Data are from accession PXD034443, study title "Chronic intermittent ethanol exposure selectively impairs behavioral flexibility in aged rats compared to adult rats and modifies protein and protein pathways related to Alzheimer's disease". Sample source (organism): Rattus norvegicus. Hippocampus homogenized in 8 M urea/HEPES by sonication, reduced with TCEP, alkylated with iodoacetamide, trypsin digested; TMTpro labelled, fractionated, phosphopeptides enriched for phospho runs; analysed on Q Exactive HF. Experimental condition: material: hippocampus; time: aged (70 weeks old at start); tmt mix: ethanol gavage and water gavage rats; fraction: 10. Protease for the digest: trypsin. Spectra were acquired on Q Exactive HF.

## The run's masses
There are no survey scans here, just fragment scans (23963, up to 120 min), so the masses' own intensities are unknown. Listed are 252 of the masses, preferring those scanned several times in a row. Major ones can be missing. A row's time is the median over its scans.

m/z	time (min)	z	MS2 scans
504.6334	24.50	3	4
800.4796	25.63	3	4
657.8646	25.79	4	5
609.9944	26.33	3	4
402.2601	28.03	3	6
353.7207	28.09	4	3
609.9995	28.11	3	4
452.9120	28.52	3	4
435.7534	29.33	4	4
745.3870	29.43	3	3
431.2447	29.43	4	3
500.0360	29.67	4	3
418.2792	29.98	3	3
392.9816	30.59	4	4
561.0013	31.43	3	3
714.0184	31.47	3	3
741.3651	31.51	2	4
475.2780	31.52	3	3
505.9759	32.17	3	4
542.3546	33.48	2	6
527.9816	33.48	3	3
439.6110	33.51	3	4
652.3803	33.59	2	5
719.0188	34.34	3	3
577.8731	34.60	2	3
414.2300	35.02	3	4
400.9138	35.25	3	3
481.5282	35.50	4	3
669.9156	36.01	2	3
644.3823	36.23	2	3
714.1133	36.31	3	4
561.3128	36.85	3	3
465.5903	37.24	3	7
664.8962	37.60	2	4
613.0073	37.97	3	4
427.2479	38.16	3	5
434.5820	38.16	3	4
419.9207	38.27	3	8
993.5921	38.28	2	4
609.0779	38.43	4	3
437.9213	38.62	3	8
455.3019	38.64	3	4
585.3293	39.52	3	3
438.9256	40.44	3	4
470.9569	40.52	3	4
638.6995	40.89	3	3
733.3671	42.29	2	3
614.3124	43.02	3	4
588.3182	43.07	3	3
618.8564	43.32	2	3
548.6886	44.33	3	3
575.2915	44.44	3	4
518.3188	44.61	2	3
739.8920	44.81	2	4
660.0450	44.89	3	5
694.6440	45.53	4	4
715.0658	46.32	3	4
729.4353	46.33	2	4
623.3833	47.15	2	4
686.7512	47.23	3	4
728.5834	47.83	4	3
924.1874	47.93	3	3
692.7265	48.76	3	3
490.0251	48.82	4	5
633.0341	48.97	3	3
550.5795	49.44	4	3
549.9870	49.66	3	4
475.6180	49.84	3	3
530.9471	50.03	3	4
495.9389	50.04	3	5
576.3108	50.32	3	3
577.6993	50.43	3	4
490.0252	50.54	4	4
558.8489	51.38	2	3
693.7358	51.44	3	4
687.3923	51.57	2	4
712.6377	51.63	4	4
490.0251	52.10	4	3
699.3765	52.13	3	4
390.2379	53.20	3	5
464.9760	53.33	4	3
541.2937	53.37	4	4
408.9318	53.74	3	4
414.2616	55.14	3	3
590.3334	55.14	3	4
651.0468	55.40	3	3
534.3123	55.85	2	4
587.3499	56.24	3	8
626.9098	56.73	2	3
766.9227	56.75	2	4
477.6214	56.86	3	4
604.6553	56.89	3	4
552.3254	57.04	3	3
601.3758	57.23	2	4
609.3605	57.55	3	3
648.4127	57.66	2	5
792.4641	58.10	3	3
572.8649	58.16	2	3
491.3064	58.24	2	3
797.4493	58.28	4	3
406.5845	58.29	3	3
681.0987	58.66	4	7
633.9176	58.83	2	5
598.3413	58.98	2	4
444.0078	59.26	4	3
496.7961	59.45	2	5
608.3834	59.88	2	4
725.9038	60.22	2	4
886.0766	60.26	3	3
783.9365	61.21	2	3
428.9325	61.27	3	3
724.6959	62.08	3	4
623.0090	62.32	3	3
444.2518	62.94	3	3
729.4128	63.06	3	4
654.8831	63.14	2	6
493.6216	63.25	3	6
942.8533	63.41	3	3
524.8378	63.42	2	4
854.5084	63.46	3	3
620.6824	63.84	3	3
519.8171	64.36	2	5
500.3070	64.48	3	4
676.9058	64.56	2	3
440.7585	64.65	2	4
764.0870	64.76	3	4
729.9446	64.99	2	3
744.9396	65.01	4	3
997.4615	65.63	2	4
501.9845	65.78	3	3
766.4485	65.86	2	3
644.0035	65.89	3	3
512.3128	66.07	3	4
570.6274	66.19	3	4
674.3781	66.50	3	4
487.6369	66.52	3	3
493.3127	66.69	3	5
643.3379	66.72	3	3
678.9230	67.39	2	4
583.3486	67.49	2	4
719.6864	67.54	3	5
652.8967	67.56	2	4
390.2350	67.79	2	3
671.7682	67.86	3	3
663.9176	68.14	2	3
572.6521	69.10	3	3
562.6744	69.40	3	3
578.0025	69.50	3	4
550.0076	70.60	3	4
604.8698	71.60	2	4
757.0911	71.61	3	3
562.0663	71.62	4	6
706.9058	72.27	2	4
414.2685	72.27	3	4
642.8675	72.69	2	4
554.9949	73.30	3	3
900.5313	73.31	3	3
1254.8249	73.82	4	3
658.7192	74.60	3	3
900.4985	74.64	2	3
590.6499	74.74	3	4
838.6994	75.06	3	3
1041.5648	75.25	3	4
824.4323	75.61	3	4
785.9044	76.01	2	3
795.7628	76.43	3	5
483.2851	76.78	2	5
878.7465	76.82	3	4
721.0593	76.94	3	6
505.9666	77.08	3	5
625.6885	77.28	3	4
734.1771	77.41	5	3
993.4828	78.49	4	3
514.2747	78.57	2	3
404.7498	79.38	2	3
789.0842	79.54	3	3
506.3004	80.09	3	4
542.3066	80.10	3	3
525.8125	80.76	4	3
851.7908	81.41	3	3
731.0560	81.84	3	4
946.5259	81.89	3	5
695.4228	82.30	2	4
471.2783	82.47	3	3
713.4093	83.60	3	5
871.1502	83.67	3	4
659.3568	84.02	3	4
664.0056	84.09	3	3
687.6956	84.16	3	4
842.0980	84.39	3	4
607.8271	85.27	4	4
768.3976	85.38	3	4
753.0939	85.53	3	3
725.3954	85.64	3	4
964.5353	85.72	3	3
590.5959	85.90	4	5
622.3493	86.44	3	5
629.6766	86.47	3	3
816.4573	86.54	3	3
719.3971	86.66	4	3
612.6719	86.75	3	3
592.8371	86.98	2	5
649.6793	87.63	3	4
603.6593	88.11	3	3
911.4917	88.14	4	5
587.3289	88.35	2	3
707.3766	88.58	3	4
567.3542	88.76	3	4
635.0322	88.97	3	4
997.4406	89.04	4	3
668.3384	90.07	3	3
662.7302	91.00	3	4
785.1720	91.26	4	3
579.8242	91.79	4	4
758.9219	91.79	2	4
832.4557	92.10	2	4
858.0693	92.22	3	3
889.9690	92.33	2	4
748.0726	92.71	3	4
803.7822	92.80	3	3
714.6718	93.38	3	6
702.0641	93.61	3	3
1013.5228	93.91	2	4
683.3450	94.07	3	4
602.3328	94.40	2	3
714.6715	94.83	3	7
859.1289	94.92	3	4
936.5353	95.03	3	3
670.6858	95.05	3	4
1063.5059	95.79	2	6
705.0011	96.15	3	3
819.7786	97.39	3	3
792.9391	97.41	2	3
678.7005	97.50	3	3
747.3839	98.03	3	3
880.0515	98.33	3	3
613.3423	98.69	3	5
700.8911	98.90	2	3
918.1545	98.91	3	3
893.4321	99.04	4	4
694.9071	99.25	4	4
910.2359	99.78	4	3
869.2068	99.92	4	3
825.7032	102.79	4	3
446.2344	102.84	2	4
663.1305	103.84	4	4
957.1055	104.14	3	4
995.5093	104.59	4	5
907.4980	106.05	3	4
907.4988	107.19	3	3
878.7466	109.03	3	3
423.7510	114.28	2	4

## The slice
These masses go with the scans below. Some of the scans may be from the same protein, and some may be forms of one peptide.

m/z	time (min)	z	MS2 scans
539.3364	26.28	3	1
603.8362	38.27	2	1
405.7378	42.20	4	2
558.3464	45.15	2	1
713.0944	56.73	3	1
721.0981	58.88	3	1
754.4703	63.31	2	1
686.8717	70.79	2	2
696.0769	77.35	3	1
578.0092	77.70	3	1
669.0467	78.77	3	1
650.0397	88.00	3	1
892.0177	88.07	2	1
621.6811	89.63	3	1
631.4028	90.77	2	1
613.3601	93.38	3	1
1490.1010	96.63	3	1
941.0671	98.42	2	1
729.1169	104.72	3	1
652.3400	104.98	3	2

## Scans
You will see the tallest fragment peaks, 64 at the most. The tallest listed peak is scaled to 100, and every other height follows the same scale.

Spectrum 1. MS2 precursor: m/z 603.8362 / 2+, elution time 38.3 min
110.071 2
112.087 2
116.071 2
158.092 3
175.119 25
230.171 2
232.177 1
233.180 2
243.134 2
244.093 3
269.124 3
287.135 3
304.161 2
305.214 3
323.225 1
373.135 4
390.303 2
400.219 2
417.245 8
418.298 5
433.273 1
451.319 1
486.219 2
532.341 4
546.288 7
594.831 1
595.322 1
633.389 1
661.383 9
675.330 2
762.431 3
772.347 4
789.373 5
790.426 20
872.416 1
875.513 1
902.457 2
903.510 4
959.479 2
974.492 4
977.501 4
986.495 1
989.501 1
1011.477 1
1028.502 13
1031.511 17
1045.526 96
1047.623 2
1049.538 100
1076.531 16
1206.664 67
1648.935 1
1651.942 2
Ions assigned:
| m/z | ion |
|---|---|
| 175.119 | y1 +R |
| 304.161 | y2 +E |
| 417.245 | y3 +L |
| 546.288 | y4 +E |
| 675.330 | y5 +E |
| 789.373 | y6 +N |
| 418.298 | b1 +[TMTpro]-L |
| 532.341 | b2 +N |
| 661.383 | b3 +E |
| 790.426 | b4 +E |
| 903.510 | b5 +L |
| 158.092 | y1-NH3 |
| 287.135 | y2-NH3 |
| 400.219 | y3-NH3 |
| 772.347 | y6-NH3 |
| 390.303 | a1 |
| 633.389 | a3 |
| 762.431 | a4 |
| 875.513 | a5 |
| 594.831 | prec-H2O^2 |
| 595.322 | prec-NH3^2 |
| 1206.664 | prec |
| 373.135 | internal NEE |
| 486.219 | internal NEEL |
| 112.087 | imm. R-NH3 |
| 305.214 | intact tag |
Ranked matches:
1) [TMTpro]-LNEELER (60%)
2) [TMTpro]-INEEIER (40%)

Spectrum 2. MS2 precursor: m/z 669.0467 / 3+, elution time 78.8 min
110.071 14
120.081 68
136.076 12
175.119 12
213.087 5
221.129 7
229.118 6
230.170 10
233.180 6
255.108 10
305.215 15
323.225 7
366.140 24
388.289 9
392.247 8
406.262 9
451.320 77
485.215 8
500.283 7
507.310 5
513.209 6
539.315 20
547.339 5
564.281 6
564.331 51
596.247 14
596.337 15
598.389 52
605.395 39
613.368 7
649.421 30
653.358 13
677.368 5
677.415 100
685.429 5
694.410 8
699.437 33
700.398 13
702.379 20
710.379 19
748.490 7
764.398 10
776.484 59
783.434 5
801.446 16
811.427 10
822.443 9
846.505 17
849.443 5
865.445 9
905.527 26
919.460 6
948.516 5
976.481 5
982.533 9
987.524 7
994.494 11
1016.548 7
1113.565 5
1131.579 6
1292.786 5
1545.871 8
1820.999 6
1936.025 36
Ions assigned:
| m/z | ion |
|---|---|
| 451.320 | y1 +K[TMTpro] |
| 598.389 | y2 +F |
| 699.437 | y3 +T |
| 846.505 | y4 +F |
| 500.283 | y5^2 +H[Oxidation] |
| 406.262 | b1 +[TMTpro]-T |
| 507.310 | b2 +T |
| 564.331 | b3 +G |
| 677.415 | b4 +I |
| 776.484 | b5 +V |
| 905.527 | b6 +E |
| 982.533 | y5-NH3 |
| 649.421 | a4 |
| 748.490 | a5 |
| 229.118 | internal VE |
| 255.108 | internal TH[Oxidation] |
| 110.071 | imm. H |
| 120.081 | imm. F |
| 305.215 | intact tag |
Ranked matches:
1) [TMTpro]-TTGIVETH[Oxidation]FTFK[TMTpro] (90%)

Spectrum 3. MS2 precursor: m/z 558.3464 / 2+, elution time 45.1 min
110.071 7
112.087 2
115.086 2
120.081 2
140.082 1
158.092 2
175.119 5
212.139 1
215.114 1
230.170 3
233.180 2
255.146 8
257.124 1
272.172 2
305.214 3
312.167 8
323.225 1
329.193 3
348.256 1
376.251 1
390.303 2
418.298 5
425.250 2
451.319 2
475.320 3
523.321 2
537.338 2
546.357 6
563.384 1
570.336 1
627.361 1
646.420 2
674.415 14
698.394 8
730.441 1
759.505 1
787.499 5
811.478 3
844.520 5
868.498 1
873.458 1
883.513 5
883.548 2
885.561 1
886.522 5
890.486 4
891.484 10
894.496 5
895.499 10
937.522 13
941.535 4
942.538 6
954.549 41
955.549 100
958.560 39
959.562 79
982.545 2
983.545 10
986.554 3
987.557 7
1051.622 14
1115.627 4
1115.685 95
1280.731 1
Ions assigned:
| m/z | ion |
|---|---|
| 175.119 | y1 +R |
| 272.172 | y2 +P |
| 329.193 | y3 +G |
| 570.336 | y5 +QL |
| 698.394 | y7 +GA |
| 418.298 | b1 +[TMTpro]-L |
| 475.320 | b2 +G |
| 546.357 | b3 +A |
| 674.415 | b4 +Q |
| 787.499 | b5 +L |
| 844.520 | b6 +G |
| 158.092 | y1-NH3 |
| 255.146 | y2-NH3 |
| 312.167 | y3-NH3 |
| 425.250 | y4-NH3 |
| 390.303 | a1 |
| 646.420 | a4 |
| 759.505 | a5 |
| 1115.685 | prec |
| 112.087 | imm. R-NH3 |
| 305.214 | intact tag |
Ranked matches:
1) [TMTpro]-LGAQLGPR (90%)

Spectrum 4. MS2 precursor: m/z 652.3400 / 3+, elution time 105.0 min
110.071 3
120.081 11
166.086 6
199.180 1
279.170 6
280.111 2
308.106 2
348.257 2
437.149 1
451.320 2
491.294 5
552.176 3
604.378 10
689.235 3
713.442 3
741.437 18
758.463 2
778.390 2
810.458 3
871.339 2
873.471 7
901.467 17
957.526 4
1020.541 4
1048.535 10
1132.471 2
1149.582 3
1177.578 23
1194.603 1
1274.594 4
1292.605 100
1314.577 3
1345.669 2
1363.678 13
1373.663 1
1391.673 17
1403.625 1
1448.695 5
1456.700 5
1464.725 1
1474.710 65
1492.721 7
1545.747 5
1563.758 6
Ions assigned:
| m/z | ion |
|---|---|
| 166.086 | y1 +F |
| 279.170 | y2 +I |
| 1464.725 | y12 |
| 491.294 | b1 +[TMTpro]-W |
| 604.378 | b2 +I |
| 741.437 | b3 +H |
| 901.467 | b4 +C[Carbamidomethyl] |
| 1048.535 | b5 +F |
| 1177.578 | b6 +E |
| 1292.605 | b7 +D |
| 1391.673 | b8 +V |
| 1492.721 | b9 +T |
| 1563.758 | b10 +A |
| 1274.594 | b7-H2O |
| 1373.663 | b8-H2O |
| 1474.710 | b9-H2O |
| 1545.747 | b10-H2O |
| 713.442 | a3 |
| 873.471 | a4 |
| 1020.541 | a5 |
| 1149.582 | a6 |
| 1363.678 | a8 |
| 280.111 | internal C[Carbamidomethyl]F-CO |
| 308.106 | internal C[Carbamidomethyl]F |
| 437.149 | internal C[Carbamidomethyl]FE |
| 552.176 | internal C[Carbamidomethyl]FED |
| 110.071 | imm. H |
| 120.081 | imm. F |
Ranked matches:
1) [TMTpro]-WIHC[Carbamidomethyl]FEDVTAIIF (99%)

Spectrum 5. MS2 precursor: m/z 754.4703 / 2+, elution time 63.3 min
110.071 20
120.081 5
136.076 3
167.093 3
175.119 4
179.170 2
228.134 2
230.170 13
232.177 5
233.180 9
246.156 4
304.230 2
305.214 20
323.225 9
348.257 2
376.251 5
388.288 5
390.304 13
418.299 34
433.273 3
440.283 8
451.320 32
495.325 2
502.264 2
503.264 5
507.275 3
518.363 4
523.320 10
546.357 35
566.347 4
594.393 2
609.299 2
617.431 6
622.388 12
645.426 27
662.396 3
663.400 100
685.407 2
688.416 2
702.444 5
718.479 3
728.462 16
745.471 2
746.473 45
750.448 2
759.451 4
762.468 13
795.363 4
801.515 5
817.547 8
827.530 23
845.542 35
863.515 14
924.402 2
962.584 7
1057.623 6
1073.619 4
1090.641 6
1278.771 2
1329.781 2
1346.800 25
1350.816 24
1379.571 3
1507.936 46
Ions assigned:
| m/z | ion |
|---|---|
| 451.320 | y1 +K[TMTpro] |
| 566.347 | y2 +D |
| 663.400 | y3 +P |
| 762.468 | y4 +V |
| 863.515 | y5 +T |
| 962.584 | y6 +V |
| 1090.641 | y7 +Q |
| 418.299 | b1 +[TMTpro]-L |
| 546.357 | b2 +Q |
| 645.426 | b3 +V |
| 746.473 | b4 +T |
| 845.542 | b5 +V |
| 1057.623 | b7 +PD |
| 1073.619 | y7-NH3 |
| 728.462 | b4-H2O |
| 827.530 | b5-H2O |
| 390.304 | a1 |
| 518.363 | a2 |
| 617.431 | a3 |
| 718.479 | a4 |
| 817.547 | a5 |
| 745.471 | prec-H2O^2 |
| 1507.936 | prec |
| 228.134 | internal QV |
| 305.214 | intact tag |
Ranked matches:
1) [TMTpro]-LQVTVPDK[TMTpro] (99%)

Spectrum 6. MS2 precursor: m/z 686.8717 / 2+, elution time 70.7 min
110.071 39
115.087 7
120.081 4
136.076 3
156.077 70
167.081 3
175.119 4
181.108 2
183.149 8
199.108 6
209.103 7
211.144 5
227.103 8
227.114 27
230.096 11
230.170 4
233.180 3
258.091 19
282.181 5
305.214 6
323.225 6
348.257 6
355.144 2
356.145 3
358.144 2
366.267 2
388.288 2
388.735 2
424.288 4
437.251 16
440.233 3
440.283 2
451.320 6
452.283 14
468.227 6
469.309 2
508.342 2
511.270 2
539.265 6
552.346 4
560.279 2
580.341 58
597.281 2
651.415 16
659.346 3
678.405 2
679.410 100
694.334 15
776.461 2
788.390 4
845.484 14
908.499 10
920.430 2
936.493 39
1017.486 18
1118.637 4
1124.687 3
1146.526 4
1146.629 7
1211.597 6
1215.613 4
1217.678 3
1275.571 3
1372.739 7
Ions assigned:
| m/z | ion |
|---|---|
| 156.077 | y1 +H |
| 227.114 | y2 +A |
| 437.251 | y4 +PL |
| 597.281 | y5 +C[Carbamidomethyl] |
| 694.334 | y6 +P |
| 452.283 | b1 +[TMTpro]-F |
| 580.341 | b2 +Q |
| 679.410 | b3 +V |
| 776.461 | b4 +P |
| 936.493 | b5 +C[Carbamidomethyl] |
| 1146.629 | b7 +PL |
| 1217.678 | b8 +A |
| 209.103 | y2-H2O |
| 424.288 | a1 |
| 552.346 | a2 |
| 651.415 | a3 |
| 908.499 | a5 |
| 1118.637 | a7 |
| 1372.739 | prec |
| 183.149 | internal PL-CO |
| 211.144 | internal PL |
| 230.096 | internal PC[Carbamidomethyl]-CO |
| 258.091 | internal PC[Carbamidomethyl] |
| 282.181 | internal PLA |
| 355.144 | internal PC[Carbamidomethyl]P |
| 468.227 | internal PC[Carbamidomethyl]PL |
| 539.265 | internal PC[Carbamidomethyl]PLA |
| 110.071 | imm. H |
| 120.081 | imm. F |
| 305.214 | intact tag |
Ranked matches:
1) [TMTpro]-FQVPC[Carbamidomethyl]PLAH (99%)

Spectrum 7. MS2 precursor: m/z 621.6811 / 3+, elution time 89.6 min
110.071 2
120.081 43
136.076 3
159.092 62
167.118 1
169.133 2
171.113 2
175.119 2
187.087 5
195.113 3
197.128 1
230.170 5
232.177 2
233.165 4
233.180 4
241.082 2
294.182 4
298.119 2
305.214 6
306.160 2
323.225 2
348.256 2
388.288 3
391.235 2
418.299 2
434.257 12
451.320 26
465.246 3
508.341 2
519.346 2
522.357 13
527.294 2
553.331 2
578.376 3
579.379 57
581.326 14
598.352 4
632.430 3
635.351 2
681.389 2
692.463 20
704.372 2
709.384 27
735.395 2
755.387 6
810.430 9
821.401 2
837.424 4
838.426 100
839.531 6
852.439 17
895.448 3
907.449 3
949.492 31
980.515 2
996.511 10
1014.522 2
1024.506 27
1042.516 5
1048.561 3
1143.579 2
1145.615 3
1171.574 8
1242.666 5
Ions assigned:
| m/z | ion |
|---|---|
| 451.320 | y1 +K[TMTpro] |
| 522.357 | y2 +A |
| 579.379 | y3 +G |
| 692.463 | y4 +L |
| 839.531 | y5 +F |
| 434.257 | b1 +[TMTpro]-E |
| 581.326 | b2 +F |
| 709.384 | b3 +Q |
| 838.426 | b4 +E |
| 1024.506 | b5 +W |
| 1171.574 | b6 +F |
| 821.401 | b4-NH3 |
| 553.331 | a2 |
| 681.389 | a3 |
| 810.430 | a4 |
| 996.511 | a5 |
| 1143.579 | a6 |
| 171.113 | internal LG |
| 120.081 | imm. F |
| 159.092 | imm. W |
| 305.214 | intact tag |
Ranked matches:
1) [TMTpro]-EFQEWFLGAK[TMTpro] (99%)

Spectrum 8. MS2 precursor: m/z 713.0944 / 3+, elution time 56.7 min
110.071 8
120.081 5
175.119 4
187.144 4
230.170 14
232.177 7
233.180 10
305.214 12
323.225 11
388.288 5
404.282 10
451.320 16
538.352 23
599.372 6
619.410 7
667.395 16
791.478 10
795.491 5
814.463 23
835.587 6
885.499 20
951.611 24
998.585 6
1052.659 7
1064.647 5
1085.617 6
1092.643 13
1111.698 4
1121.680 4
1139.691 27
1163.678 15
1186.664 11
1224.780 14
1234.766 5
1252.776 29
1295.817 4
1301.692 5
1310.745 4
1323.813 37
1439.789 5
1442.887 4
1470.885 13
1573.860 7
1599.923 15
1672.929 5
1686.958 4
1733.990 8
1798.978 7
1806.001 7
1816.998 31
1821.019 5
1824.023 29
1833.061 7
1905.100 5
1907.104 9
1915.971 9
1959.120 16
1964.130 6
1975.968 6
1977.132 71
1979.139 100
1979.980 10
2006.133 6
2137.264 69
Ions assigned:
| m/z | ion |
|---|---|
| 451.320 | y1 +K[TMTpro] |
| 538.352 | y2 +S |
| 667.395 | y3 +E |
| 814.463 | y4 +F |
| 885.499 | y5 +A |
| 998.585 | y6 +L |
| 1085.617 | y7 +S |
| 1186.664 | y8 +T |
| 1301.692 | y9 +D |
| 1733.990 | y10 +K[TMTpro] |
| 404.282 | b1 +[TMTpro]-V |
| 951.611 | b3 +K[TMTpro]D |
| 1052.659 | b4 +T |
| 1139.691 | b5 +S |
| 1252.776 | b6 +L |
| 1323.813 | b7 +A |
| 1470.885 | b8 +F |
| 1599.923 | b9 +E |
| 1686.958 | b10 +S |
| 1121.680 | b5-H2O |
| 1234.766 | b6-H2O |
| 1111.698 | a5 |
| 1224.780 | a6 |
| 1295.817 | a7 |
| 1442.887 | a8 |
| 2137.264 | prec |
| 120.081 | imm. F |
| 305.214 | intact tag |
Ranked matches:
1) [TMTpro]-VK[TMTpro]DTSLAFESK[TMTpro] (99%)

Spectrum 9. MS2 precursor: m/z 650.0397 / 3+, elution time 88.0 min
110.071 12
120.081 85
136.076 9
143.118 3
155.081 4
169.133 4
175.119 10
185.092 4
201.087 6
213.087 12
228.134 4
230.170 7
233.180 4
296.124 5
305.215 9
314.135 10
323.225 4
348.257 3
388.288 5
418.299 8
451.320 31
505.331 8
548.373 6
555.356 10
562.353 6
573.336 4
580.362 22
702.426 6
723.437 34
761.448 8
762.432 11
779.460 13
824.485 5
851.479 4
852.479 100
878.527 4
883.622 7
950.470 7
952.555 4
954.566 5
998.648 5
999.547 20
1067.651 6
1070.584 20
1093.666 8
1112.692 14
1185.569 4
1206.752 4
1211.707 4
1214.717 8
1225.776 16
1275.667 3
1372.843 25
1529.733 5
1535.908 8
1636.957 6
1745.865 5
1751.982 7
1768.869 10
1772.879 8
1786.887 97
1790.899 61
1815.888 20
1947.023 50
Ions assigned:
| m/z | ion |
|---|---|
| 451.320 | y1 +K[TMTpro] |
| 580.362 | y2 +E |
| 779.460 | y4 +QA |
| 878.527 | y5 +V |
| 505.331 | b2 +[TMTpro]-SL |
| 723.437 | b4 +FA |
| 852.479 | b5 +E |
| 999.547 | b6 +F |
| 1070.584 | b7 +A |
| 562.353 | y2-H2O |
| 761.448 | y4-H2O |
| 762.432 | y4-NH3 |
| 824.485 | a5 |
| 120.081 | imm. F |
| 305.215 | intact tag |
Ranked matches:
1) [TMTpro]-SLFAEFAVQAEK[TMTpro] (95%)

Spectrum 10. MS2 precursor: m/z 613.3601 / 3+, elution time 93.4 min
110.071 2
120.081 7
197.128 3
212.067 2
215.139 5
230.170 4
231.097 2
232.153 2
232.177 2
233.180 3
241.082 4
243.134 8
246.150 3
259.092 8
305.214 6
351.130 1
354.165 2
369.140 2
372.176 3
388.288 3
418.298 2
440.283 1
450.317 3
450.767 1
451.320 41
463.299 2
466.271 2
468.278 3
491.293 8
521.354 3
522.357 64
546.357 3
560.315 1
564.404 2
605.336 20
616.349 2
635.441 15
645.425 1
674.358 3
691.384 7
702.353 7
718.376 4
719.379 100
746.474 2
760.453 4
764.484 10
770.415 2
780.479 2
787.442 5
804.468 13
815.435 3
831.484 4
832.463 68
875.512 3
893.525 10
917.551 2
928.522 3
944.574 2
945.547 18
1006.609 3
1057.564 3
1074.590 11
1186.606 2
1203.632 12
Ions assigned:
| m/z | ion |
|---|---|
| 451.320 | y1 +K[TMTpro] |
| 522.357 | y2 +A |
| 635.441 | y3 +I |
| 764.484 | y4 +E |
| 893.525 | y5 +E |
| 1006.609 | y6 +L |
| 491.293 | b1 +[TMTpro]-W |
| 605.336 | b2 +N |
| 719.379 | b3 +N |
| 832.463 | b4 +L |
| 945.547 | b5 +L |
| 1074.590 | b6 +E |
| 1203.632 | b7 +E |
| 746.474 | y4-H2O |
| 875.512 | y5-H2O |
| 702.353 | b3-NH3 |
| 815.435 | b4-NH3 |
| 928.522 | b5-NH3 |
| 1057.564 | b6-NH3 |
| 1186.606 | b7-NH3 |
| 463.299 | a1 |
| 691.384 | a3 |
| 804.468 | a4 |
| 917.551 | a5 |
| 215.139 | internal LE-CO |
| 231.097 | internal EE-CO |
| 241.082 | internal EE-H2O |
| 243.134 | internal LE |
| 259.092 | internal EE |
| 354.165 | internal LEE-H2O |
| 372.176 | internal LEE |
| 305.214 | intact tag |
Ranked matches:
1) [TMTpro]-WNNLLEEIAK[TMTpro] (99%)

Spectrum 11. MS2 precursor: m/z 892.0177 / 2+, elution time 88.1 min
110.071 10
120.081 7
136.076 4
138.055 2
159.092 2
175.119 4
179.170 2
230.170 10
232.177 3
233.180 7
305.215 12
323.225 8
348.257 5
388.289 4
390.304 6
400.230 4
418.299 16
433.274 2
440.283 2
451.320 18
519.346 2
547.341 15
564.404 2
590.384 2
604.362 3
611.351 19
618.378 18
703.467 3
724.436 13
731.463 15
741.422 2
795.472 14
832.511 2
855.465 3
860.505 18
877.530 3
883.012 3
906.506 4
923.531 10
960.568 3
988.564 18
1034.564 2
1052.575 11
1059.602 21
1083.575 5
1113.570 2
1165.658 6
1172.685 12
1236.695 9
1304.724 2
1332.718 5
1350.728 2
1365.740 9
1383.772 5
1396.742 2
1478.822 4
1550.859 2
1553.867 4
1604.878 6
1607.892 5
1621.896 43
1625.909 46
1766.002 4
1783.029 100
Ions assigned:
| m/z | ion |
|---|---|
| 451.320 | y1 +K[TMTpro] |
| 611.351 | y2 +C[Carbamidomethyl] |
| 724.436 | y3 +L |
| 795.472 | y4 +A |
| 923.531 | y5 +Q |
| 1052.575 | y6 +E |
| 1165.658 | y7 +L |
| 1236.695 | y8 +A |
| 1365.740 | y9 +E |
| 418.299 | b1 +[TMTpro]-L |
| 547.341 | b2 +E |
| 618.378 | b3 +A |
| 731.463 | b4 +L |
| 860.505 | b5 +E |
| 988.564 | b6 +Q |
| 1059.602 | b7 +A |
| 1172.685 | b8 +L |
| 1332.718 | b9 +C[Carbamidomethyl] |
| 906.506 | y5-NH3 |
| 1034.564 | y6-H2O |
| 390.304 | a1 |
| 519.346 | a2 |
| 590.384 | a3 |
| 703.467 | a4 |
| 832.511 | a5 |
| 960.568 | a6 |
| 1304.724 | a9 |
| 883.012 | prec-H2O^2 |
| 1783.029 | prec |
| 305.215 | intact tag |
Ranked matches:
1) [TMTpro]-LEALEQALC[Carbamidomethyl]K[TMTpro] (99%)

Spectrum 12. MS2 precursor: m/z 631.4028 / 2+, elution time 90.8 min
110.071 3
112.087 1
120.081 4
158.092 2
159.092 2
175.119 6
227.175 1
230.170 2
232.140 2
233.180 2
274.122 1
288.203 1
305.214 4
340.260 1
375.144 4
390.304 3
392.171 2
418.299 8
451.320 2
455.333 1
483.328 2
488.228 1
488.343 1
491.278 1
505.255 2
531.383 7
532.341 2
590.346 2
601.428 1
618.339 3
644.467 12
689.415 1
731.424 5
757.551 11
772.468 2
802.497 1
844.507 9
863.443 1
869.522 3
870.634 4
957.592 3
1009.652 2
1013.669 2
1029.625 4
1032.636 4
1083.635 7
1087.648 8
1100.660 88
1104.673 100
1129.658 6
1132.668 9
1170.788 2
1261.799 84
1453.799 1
Ions assigned:
| m/z | ion |
|---|---|
| 175.119 | y1 +R |
| 232.140 | y2 +G |
| 392.171 | y3 +C[Carbamidomethyl] |
| 505.255 | y4 +L |
| 618.339 | y5 +L |
| 731.424 | y6 +L |
| 844.507 | y7 +I |
| 418.299 | b1 +[TMTpro]-L |
| 531.383 | b2 +I |
| 644.467 | b3 +L |
| 757.551 | b4 +L |
| 870.634 | b5 +L |
| 158.092 | y1-NH3 |
| 375.144 | y3-NH3 |
| 488.228 | y4-NH3 |
| 390.304 | a1 |
| 1261.799 | prec |
| 112.087 | imm. R-NH3 |
| 305.214 | intact tag |
Ranked matches:
1) [TMTpro]-LILLLC[Carbamidomethyl]GR (99%)

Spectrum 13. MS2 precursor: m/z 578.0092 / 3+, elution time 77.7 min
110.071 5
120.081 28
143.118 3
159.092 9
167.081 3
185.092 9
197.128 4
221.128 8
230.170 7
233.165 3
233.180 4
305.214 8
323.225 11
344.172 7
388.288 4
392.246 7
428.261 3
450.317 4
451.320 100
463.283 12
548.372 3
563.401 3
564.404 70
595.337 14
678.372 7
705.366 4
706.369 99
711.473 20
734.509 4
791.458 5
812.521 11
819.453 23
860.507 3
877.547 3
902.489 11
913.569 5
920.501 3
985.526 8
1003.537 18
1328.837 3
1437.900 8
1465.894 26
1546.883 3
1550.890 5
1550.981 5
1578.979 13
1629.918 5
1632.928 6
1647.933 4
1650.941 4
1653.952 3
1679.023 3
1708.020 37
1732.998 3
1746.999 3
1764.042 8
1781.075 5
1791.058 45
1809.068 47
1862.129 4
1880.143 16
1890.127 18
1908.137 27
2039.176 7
Ions assigned:
| m/z | ion |
|---|---|
| 451.320 | y1 +K[TMTpro] |
| 564.404 | y2 +L |
| 711.473 | y3 +F |
| 812.521 | y4 +T |
| 913.569 | y5 +T |
| 392.246 | b1 +[TMTpro]-S |
| 463.283 | b2 +A |
| 706.369 | b4 +DQ |
| 819.453 | b5 +L |
| 920.501 | b6 +T |
| 902.489 | b6-H2O |
| 1003.537 | b7-H2O |
| 678.372 | a4 |
| 791.458 | a5 |
| 120.081 | imm. F |
| 305.214 | intact tag |
Ranked matches:
1) [TMTpro]-SADQLTTFLK[TMTpro] (99%)

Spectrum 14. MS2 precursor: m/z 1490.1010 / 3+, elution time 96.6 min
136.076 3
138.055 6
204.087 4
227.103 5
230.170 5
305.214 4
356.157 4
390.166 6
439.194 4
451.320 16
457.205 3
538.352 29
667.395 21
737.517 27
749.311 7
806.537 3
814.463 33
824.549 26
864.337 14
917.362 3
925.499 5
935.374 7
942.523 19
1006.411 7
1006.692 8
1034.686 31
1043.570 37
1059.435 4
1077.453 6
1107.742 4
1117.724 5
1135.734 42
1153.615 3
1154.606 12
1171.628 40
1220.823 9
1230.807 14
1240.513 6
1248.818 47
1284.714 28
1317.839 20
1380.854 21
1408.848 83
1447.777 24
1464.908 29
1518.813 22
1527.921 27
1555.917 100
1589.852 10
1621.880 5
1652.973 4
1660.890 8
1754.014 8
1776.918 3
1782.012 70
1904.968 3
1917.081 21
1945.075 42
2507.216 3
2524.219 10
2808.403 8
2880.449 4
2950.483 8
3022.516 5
Ions assigned:
| m/z | ion |
|---|---|
| 451.320 | y1 +K[TMTpro] |
| 538.352 | y2 +S |
| 667.395 | y3 +E |
| 814.463 | y4 +F |
| 942.523 | y5 +Q |
| 1043.570 | y6 +T |
| 1171.628 | y7 +Q |
| 1284.714 | y8 +I |
| 1447.777 | y9 +Y |
| 1518.813 | y10 +A |
| 1589.852 | y11 +A |
| 1660.890 | y12 +A |
| 1904.968 | y14 +ED |
| 2524.219 | y20 |
| 737.517 | b1 +[TMTpro]-K[TMTpro] |
| 824.549 | b2 +S |
| 1034.686 | b4 +PL |
| 1135.734 | b5 +T |
| 1248.818 | b6 +I |
| 1408.848 | b7 +C[Carbamidomethyl] |
| 1555.917 | b8 +F |
| 1652.973 | b9 +P |
| 1782.012 | b10 +E |
| 1945.075 | b11 +Y |
| 2808.403 | b19 |
| 2950.483 | b21 +AA |
| 925.499 | y5-NH3 |
| 1153.615 | y7-H2O |
| 1154.606 | y7-NH3 |
| 806.537 | b2-H2O |
| 1117.724 | b5-H2O |
| 1230.807 | b6-H2O |
| 1006.692 | a4 |
| 1107.742 | a5 |
| 1220.823 | a6 |
| 1380.854 | a7 |
| 1527.921 | a8 |
| 1754.014 | a10 |
| 1917.081 | a11 |
| 227.103 | internal PE |
| 356.157 | internal PGSN |
| 390.166 | internal PEY |
| 457.205 | internal PGSNT |
| 136.076 | imm. Y |
| 305.214 | intact tag |
Ranked matches:
1) [TMTpro]-K[TMTpro]SPLTIC[Carbamidomethyl]FPEYPGSNTYEDAAAYIQTQFESK[TMTpro] (99%)

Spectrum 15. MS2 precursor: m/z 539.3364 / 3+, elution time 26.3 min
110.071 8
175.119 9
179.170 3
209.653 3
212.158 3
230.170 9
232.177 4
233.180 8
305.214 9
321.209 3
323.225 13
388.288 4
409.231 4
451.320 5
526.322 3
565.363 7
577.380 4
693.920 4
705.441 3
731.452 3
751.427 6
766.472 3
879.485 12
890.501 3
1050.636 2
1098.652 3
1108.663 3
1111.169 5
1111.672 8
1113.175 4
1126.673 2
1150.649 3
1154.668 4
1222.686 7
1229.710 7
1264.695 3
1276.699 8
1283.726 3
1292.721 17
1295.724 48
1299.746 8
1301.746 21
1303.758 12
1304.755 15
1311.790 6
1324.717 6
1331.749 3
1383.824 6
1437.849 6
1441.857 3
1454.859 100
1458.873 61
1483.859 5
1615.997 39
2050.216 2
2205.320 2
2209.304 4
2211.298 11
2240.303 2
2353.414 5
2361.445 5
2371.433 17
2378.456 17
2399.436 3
Ions assigned:
| m/z | ion |
|---|---|
| 451.320 | y1 +K[TMTpro] |
| 565.363 | y3 +GG |
| 751.427 | y5 +GE |
| 879.485 | y7 +GA |
| 526.322 | b5^2 |
| 1108.663 | b6 +G |
| 1615.997 | prec |
| 305.214 | intact tag |
Ranked matches:
1) [TMTpro]-K[TMTpro]GAGEGGK[TMTpro] (90%)

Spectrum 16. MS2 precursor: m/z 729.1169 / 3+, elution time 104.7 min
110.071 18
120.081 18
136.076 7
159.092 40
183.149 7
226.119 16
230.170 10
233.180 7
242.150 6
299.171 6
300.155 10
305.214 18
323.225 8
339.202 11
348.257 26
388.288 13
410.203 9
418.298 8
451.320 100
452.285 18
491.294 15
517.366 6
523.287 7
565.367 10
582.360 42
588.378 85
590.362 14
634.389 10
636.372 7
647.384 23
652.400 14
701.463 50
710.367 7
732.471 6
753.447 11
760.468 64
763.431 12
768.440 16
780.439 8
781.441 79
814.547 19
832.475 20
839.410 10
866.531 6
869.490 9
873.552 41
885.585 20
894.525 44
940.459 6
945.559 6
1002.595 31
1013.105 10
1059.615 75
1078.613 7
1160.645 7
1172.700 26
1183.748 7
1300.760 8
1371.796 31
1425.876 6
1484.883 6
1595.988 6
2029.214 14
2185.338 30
Ions assigned:
| m/z | ion |
|---|---|
| 451.320 | y1 +K[TMTpro] |
| 588.378 | y2 +H |
| 701.463 | y3 +L |
| 814.547 | y4 +I |
| 885.585 | y5 +A |
| 1183.748 | y8 +GLQ |
| 1425.876 | y10 +LE |
| 1595.988 | y12 +GI |
| 491.294 | b1 +[TMTpro]-W |
| 590.362 | b2 +V |
| 647.384 | b3 +G |
| 760.468 | b4 +I |
| 873.552 | b5 +L |
| 1002.595 | b6 +E |
| 1059.615 | b7 +G |
| 1172.700 | b8 +L |
| 1300.760 | b9 +Q |
| 1371.796 | b10 +A |
| 1484.883 | b11 +I |
| 732.471 | a4 |
| 2185.338 | prec |
| 242.150 | internal LQ |
| 299.171 | internal GLQ |
| 300.155 | internal LEG |
| 110.071 | imm. H |
| 159.092 | imm. W |
| 305.214 | intact tag |
Ranked matches:
1) [TMTpro]-WVGILEGLQAILHK[TMTpro] (99%)

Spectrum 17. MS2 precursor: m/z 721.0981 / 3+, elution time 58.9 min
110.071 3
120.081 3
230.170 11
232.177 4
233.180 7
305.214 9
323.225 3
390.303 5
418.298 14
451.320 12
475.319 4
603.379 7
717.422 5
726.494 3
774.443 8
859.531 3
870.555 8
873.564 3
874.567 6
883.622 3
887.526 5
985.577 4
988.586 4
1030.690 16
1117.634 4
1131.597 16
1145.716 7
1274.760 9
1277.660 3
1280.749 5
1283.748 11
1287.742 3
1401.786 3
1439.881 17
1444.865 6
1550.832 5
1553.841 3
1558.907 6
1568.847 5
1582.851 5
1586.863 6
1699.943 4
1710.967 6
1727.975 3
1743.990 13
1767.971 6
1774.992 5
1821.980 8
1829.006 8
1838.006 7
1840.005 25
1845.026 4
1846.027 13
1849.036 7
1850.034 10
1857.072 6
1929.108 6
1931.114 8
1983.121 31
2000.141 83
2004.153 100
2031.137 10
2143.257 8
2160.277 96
Ions assigned:
| m/z | ion |
|---|---|
| 451.320 | y1 +K[TMTpro] |
| 883.622 | y2 +K[TMTpro] |
| 1030.690 | y3 +F |
| 1145.716 | y4 +D |
| 1274.760 | y5 +E |
| 1444.865 | y7 +GI |
| 1558.907 | y8 +N |
| 1743.990 | y10 +GQ |
| 418.298 | b1 +[TMTpro]-L |
| 475.319 | b2 +G |
| 603.379 | b3 +Q |
| 717.422 | b4 +N |
| 774.443 | b5 +G |
| 887.526 | b6 +I |
| 1131.597 | b8 +ED |
| 1710.967 | b10 +FK[TMTpro] |
| 390.303 | a1 |
| 859.531 | a6 |
| 120.081 | imm. F |
| 305.214 | intact tag |
Ranked matches:
1) [TMTpro]-LGQNGIEDFK[TMTpro]K[TMTpro] (99%)

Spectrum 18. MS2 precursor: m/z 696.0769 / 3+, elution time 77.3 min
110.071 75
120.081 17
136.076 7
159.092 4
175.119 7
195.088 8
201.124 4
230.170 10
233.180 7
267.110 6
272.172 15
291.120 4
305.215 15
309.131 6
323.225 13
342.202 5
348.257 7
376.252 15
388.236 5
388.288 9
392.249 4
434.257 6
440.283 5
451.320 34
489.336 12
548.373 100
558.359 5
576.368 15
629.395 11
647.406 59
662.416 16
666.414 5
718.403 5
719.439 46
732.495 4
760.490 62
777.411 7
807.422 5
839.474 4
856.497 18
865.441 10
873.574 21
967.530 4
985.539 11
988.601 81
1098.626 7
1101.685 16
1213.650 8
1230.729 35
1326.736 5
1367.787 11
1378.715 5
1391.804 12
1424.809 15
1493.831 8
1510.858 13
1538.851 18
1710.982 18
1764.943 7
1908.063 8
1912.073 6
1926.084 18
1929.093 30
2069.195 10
Ions assigned:
| m/z | ion |
|---|---|
| 451.320 | y1 +K[TMTpro] |
| 548.373 | y2 +P |
| 662.416 | y3 +N |
| 719.439 | y4 +G |
| 856.497 | y5 +H |
| 985.539 | y6 +E |
| 1098.626 | y7 +I |
| 1213.650 | y8 +D |
| 1326.736 | y9 +L |
| 1510.858 | y11 +AI |
| 1710.982 | y13 +LS |
| 376.252 | b1 +[TMTpro]-A |
| 489.336 | b2 +L |
| 576.368 | b3 +S |
| 647.406 | b4 +A |
| 760.490 | b5 +I |
| 873.574 | b6 +L |
| 988.601 | b7 +D |
| 1101.685 | b8 +I |
| 1230.729 | b9 +E |
| 1367.787 | b10 +H |
| 1424.809 | b11 +G |
| 1538.851 | b12 +N |
| 839.474 | y5-NH3 |
| 967.530 | y6-H2O |
| 1493.831 | y11-NH3 |
| 558.359 | b3-H2O |
| 629.395 | b4-H2O |
| 348.257 | a1 |
| 732.495 | a5 |
| 195.088 | internal HG |
| 201.124 | internal LS |
| 267.110 | internal EH |
| 309.131 | internal HGN |
| 342.202 | internal ILD |
| 110.071 | imm. H |
| 305.215 | intact tag |
Ranked matches:
1) [TMTpro]-ALSAILDIEHGNPK[TMTpro] (99%)

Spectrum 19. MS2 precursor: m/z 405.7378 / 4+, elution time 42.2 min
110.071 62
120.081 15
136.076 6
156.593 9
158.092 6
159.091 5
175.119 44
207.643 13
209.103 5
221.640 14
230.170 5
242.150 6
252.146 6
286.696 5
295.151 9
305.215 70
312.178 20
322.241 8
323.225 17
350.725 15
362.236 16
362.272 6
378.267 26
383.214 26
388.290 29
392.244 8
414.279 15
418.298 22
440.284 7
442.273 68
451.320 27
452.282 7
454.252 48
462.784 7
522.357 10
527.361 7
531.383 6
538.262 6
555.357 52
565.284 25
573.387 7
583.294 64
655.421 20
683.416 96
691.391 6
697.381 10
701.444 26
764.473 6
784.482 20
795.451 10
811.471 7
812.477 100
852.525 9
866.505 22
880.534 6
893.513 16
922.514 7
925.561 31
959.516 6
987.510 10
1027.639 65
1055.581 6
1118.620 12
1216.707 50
Ions assigned:
| m/z | ion |
|---|---|
| 175.119 | y1 +R |
| 312.178 | y2 +H |
| 156.593 | y2^2 |
| 383.214 | y3 +A |
| 454.252 | y4 +A |
| 583.294 | y5 +E |
| 442.273 | b1 +[TMTpro]-H |
| 221.640 | b1^2 |
| 555.357 | b2 +L |
| 683.416 | b3 +Q |
| 811.471 | b4 +Q |
| 462.784 | b5^2 +L |
| 158.092 | y1-NH3 |
| 295.151 | y2-NH3 |
| 565.284 | y5-H2O |
| 414.279 | a1 |
| 527.361 | a2 |
| 655.421 | a3 |
| 209.103 | internal AH |
| 242.150 | internal LQ |
| 110.071 | imm. H |
| 305.215 | intact tag |
Ranked matches:
1) [TMTpro]-HLQQLIEAAHR (99%)

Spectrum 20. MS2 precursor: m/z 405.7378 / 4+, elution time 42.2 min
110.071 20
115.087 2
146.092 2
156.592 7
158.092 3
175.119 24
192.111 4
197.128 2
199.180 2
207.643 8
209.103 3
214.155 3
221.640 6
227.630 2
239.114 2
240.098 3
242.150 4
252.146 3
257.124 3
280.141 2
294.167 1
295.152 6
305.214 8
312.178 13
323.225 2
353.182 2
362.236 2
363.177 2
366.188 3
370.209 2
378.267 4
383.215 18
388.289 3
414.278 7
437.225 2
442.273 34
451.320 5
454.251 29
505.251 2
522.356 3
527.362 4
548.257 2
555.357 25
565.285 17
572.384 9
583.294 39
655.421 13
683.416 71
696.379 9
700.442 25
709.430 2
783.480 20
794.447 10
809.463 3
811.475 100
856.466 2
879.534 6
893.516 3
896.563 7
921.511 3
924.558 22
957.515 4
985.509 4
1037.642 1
Same precursor as scan 19 and at about the same time. The peaks in common include scan 19's b3, b4, y1, y2, y2^2, y3, y4 and y5.
Ions assigned:
| m/z | ion |
|---|---|
| 175.119 | y1 +R |
| 312.178 | y2 +H |
| 156.592 | y2^2 |
| 383.215 | y3 +A |
| 192.111 | y3^2 |
| 454.251 | y4 +A |
| 227.630 | y4^2 |
| 583.294 | y5 +E |
| 696.379 | y6 +I |
| 809.463 | y7 +L |
| 442.273 | b1 +[TMTpro]-H |
| 221.640 | b1^2 |
| 555.357 | b2 +L |
| 683.416 | b3 +Q |
| 811.475 | b4 +Q |
| 924.558 | b5 +L |
| 1037.642 | b6 +I |
| 158.092 | y1-NH3 |
| 294.167 | y2-H2O |
| 295.152 | y2-NH3 |
| 366.188 | y3-NH3 |
| 437.225 | y4-NH3 |
| 565.285 | y5-H2O |
| 794.447 | b4-NH3 |
| 414.278 | a1 |
| 527.362 | a2 |
| 655.421 | a3 |
| 783.480 | a4 |
| 896.563 | a5 |
| 209.103 | internal AH |
| 214.155 | internal LQ-CO |
| 242.150 | internal LQ |
| 257.124 | internal QQ |
| 280.141 | internal AAH |
| 370.209 | internal LQQ |
| 110.071 | imm. H |
| 305.214 | intact tag |
Ranked matches:
1) [TMTpro]-HLQQLIEAAHR (99%)

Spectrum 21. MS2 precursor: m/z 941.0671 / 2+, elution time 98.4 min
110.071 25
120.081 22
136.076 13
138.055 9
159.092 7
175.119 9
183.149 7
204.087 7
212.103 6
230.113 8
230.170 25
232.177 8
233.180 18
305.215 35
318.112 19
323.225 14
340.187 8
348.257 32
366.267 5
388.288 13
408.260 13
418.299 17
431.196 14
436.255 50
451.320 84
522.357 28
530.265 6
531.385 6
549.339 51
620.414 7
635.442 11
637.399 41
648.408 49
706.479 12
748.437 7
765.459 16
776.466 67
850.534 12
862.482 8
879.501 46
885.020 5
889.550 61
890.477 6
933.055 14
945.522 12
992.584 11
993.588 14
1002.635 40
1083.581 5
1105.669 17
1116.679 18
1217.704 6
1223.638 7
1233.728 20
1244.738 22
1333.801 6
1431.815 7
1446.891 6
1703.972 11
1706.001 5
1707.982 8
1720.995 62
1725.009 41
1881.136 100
Ions assigned:
| m/z | ion |
|---|---|
| 451.320 | y1 +K[TMTpro] |
| 637.399 | y2 +W |
| 765.459 | y3 +Q |
| 879.501 | y4 +N |
| 992.584 | y5 +I |
| 1105.669 | y6 +L |
| 1233.728 | y7 +Q |
| 436.255 | b1 +[TMTpro]-M |
| 549.339 | b2 +L |
| 648.408 | b3 +V |
| 776.466 | b4 +Q |
| 889.550 | b5 +L |
| 1002.635 | b6 +I |
| 1116.679 | b7 +N |
| 1244.738 | b8 +Q |
| 748.437 | y3-NH3 |
| 862.482 | y4-NH3 |
| 408.260 | a1 |
| 620.414 | a3 |
| 1881.136 | prec |
| 159.092 | imm. W |
| 305.215 | intact tag |
Ranked matches:
1) [TMTpro]-MLVQLINQWK[TMTpro] (99%)

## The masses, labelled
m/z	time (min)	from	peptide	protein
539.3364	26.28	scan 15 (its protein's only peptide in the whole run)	[TMTpro]-K[TMTpro]GAGEGGK[TMTpro]	Foxg1 (rests on one peptide)
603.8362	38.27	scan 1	[TMTpro]-LNEELER (I or L uncertain)	Cdc42bpb (or a close relative)
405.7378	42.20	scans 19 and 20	[TMTpro]-HLQQLIEAAHR	Syne1
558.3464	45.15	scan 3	[TMTpro]-LGAQLGPR	Ildr2
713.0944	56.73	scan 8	[TMTpro]-VK[TMTpro]DTSLAFESK[TMTpro]	Cdc42bpb
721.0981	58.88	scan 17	[TMTpro]-LGQNGIEDFK[TMTpro]K[TMTpro]	Cdc42bpb (or a close relative)
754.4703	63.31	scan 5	[TMTpro]-LQVTVPDK[TMTpro]	Ildr2
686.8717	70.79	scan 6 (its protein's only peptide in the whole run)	[TMTpro]-FQVPC[Carbamidomethyl]PLAH	Slc38a3 (rests on one peptide)
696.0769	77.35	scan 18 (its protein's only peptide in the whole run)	[TMTpro]-ALSAILDIEHGNPK[TMTpro]	Pla2g7 (rests on one peptide)
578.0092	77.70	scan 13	[TMTpro]-SADQLTTFLK[TMTpro]	Fryl
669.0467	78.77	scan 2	[TMTpro]-TTGIVETH[Oxidation]FTFK[TMTpro]	Gnao1 (or a close relative)
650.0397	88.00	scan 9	[TMTpro]-SLFAEFAVQAEK[TMTpro]	Fryl
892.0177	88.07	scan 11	[TMTpro]-LEALEQALC[Carbamidomethyl]K[TMTpro]	Syne1
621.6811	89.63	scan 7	[TMTpro]-EFQEWFLGAK[TMTpro]	Syne1
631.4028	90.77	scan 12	[TMTpro]-LILLLC[Carbamidomethyl]GR	Cdc42bpb
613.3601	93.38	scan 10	[TMTpro]-WNNLLEEIAK[TMTpro]	Syne1
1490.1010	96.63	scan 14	[TMTpro]-K[TMTpro]SPLTIC[Carbamidomethyl]FPEYPGSNTYEDAAAYIQTQFESK[TMTpro]	Gnao1
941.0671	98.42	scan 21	[TMTpro]-MLVQLINQWK[TMTpro]	Fryl
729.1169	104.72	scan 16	[TMTpro]-WVGILEGLQAILHK[TMTpro]	Cdc42bpb
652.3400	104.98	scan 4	[TMTpro]-WIHC[Carbamidomethyl]FEDVTAIIF	Gnao1

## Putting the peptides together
- Scans 1, 8, 12, 16 and 17: 5 peptides of Serine/threonine-protein kinase MRCK beta (Cdc42bpb, Q7TT49). These scans cover residues 328-338, 490-496, 900-910, 1206-1219 and 1293-1300 of its 1713 residues. 2 of the peptides could also come from a close relative.
- Scans 2, 4 and 14: 3 peptides of Guanine nucleotide-binding protein G(o) subunit alpha (Gnao1, P59215). These scans cover residues 182-193, 212-224 and 281-311 of its 354 residues. 1 of the peptides could also come from a close relative.
- Scans 3 and 5: 2 peptides of Immunoglobulin-like domain containing receptor 2 (Ildr2, D3ZGJ1). These scans cover residues 36-43 and 569-576 of its 661 residues.
- Scans 7, 10, 11, 19 and 20: 4 peptides of Spectrin repeat containing nuclear envelope protein 1 (Syne1, A0ABK0LEP2). These scans cover residues 2405-2414, 5752-5762, 7223-7232 and 7336-7345 of its 8820 residues.
- Scans 9, 13 and 21: 3 peptides of FRY like transcription coactivator (Fryl, D3ZQY4). These scans cover residues 117-128, 753-762 and 1892-1901 of its 3118 residues.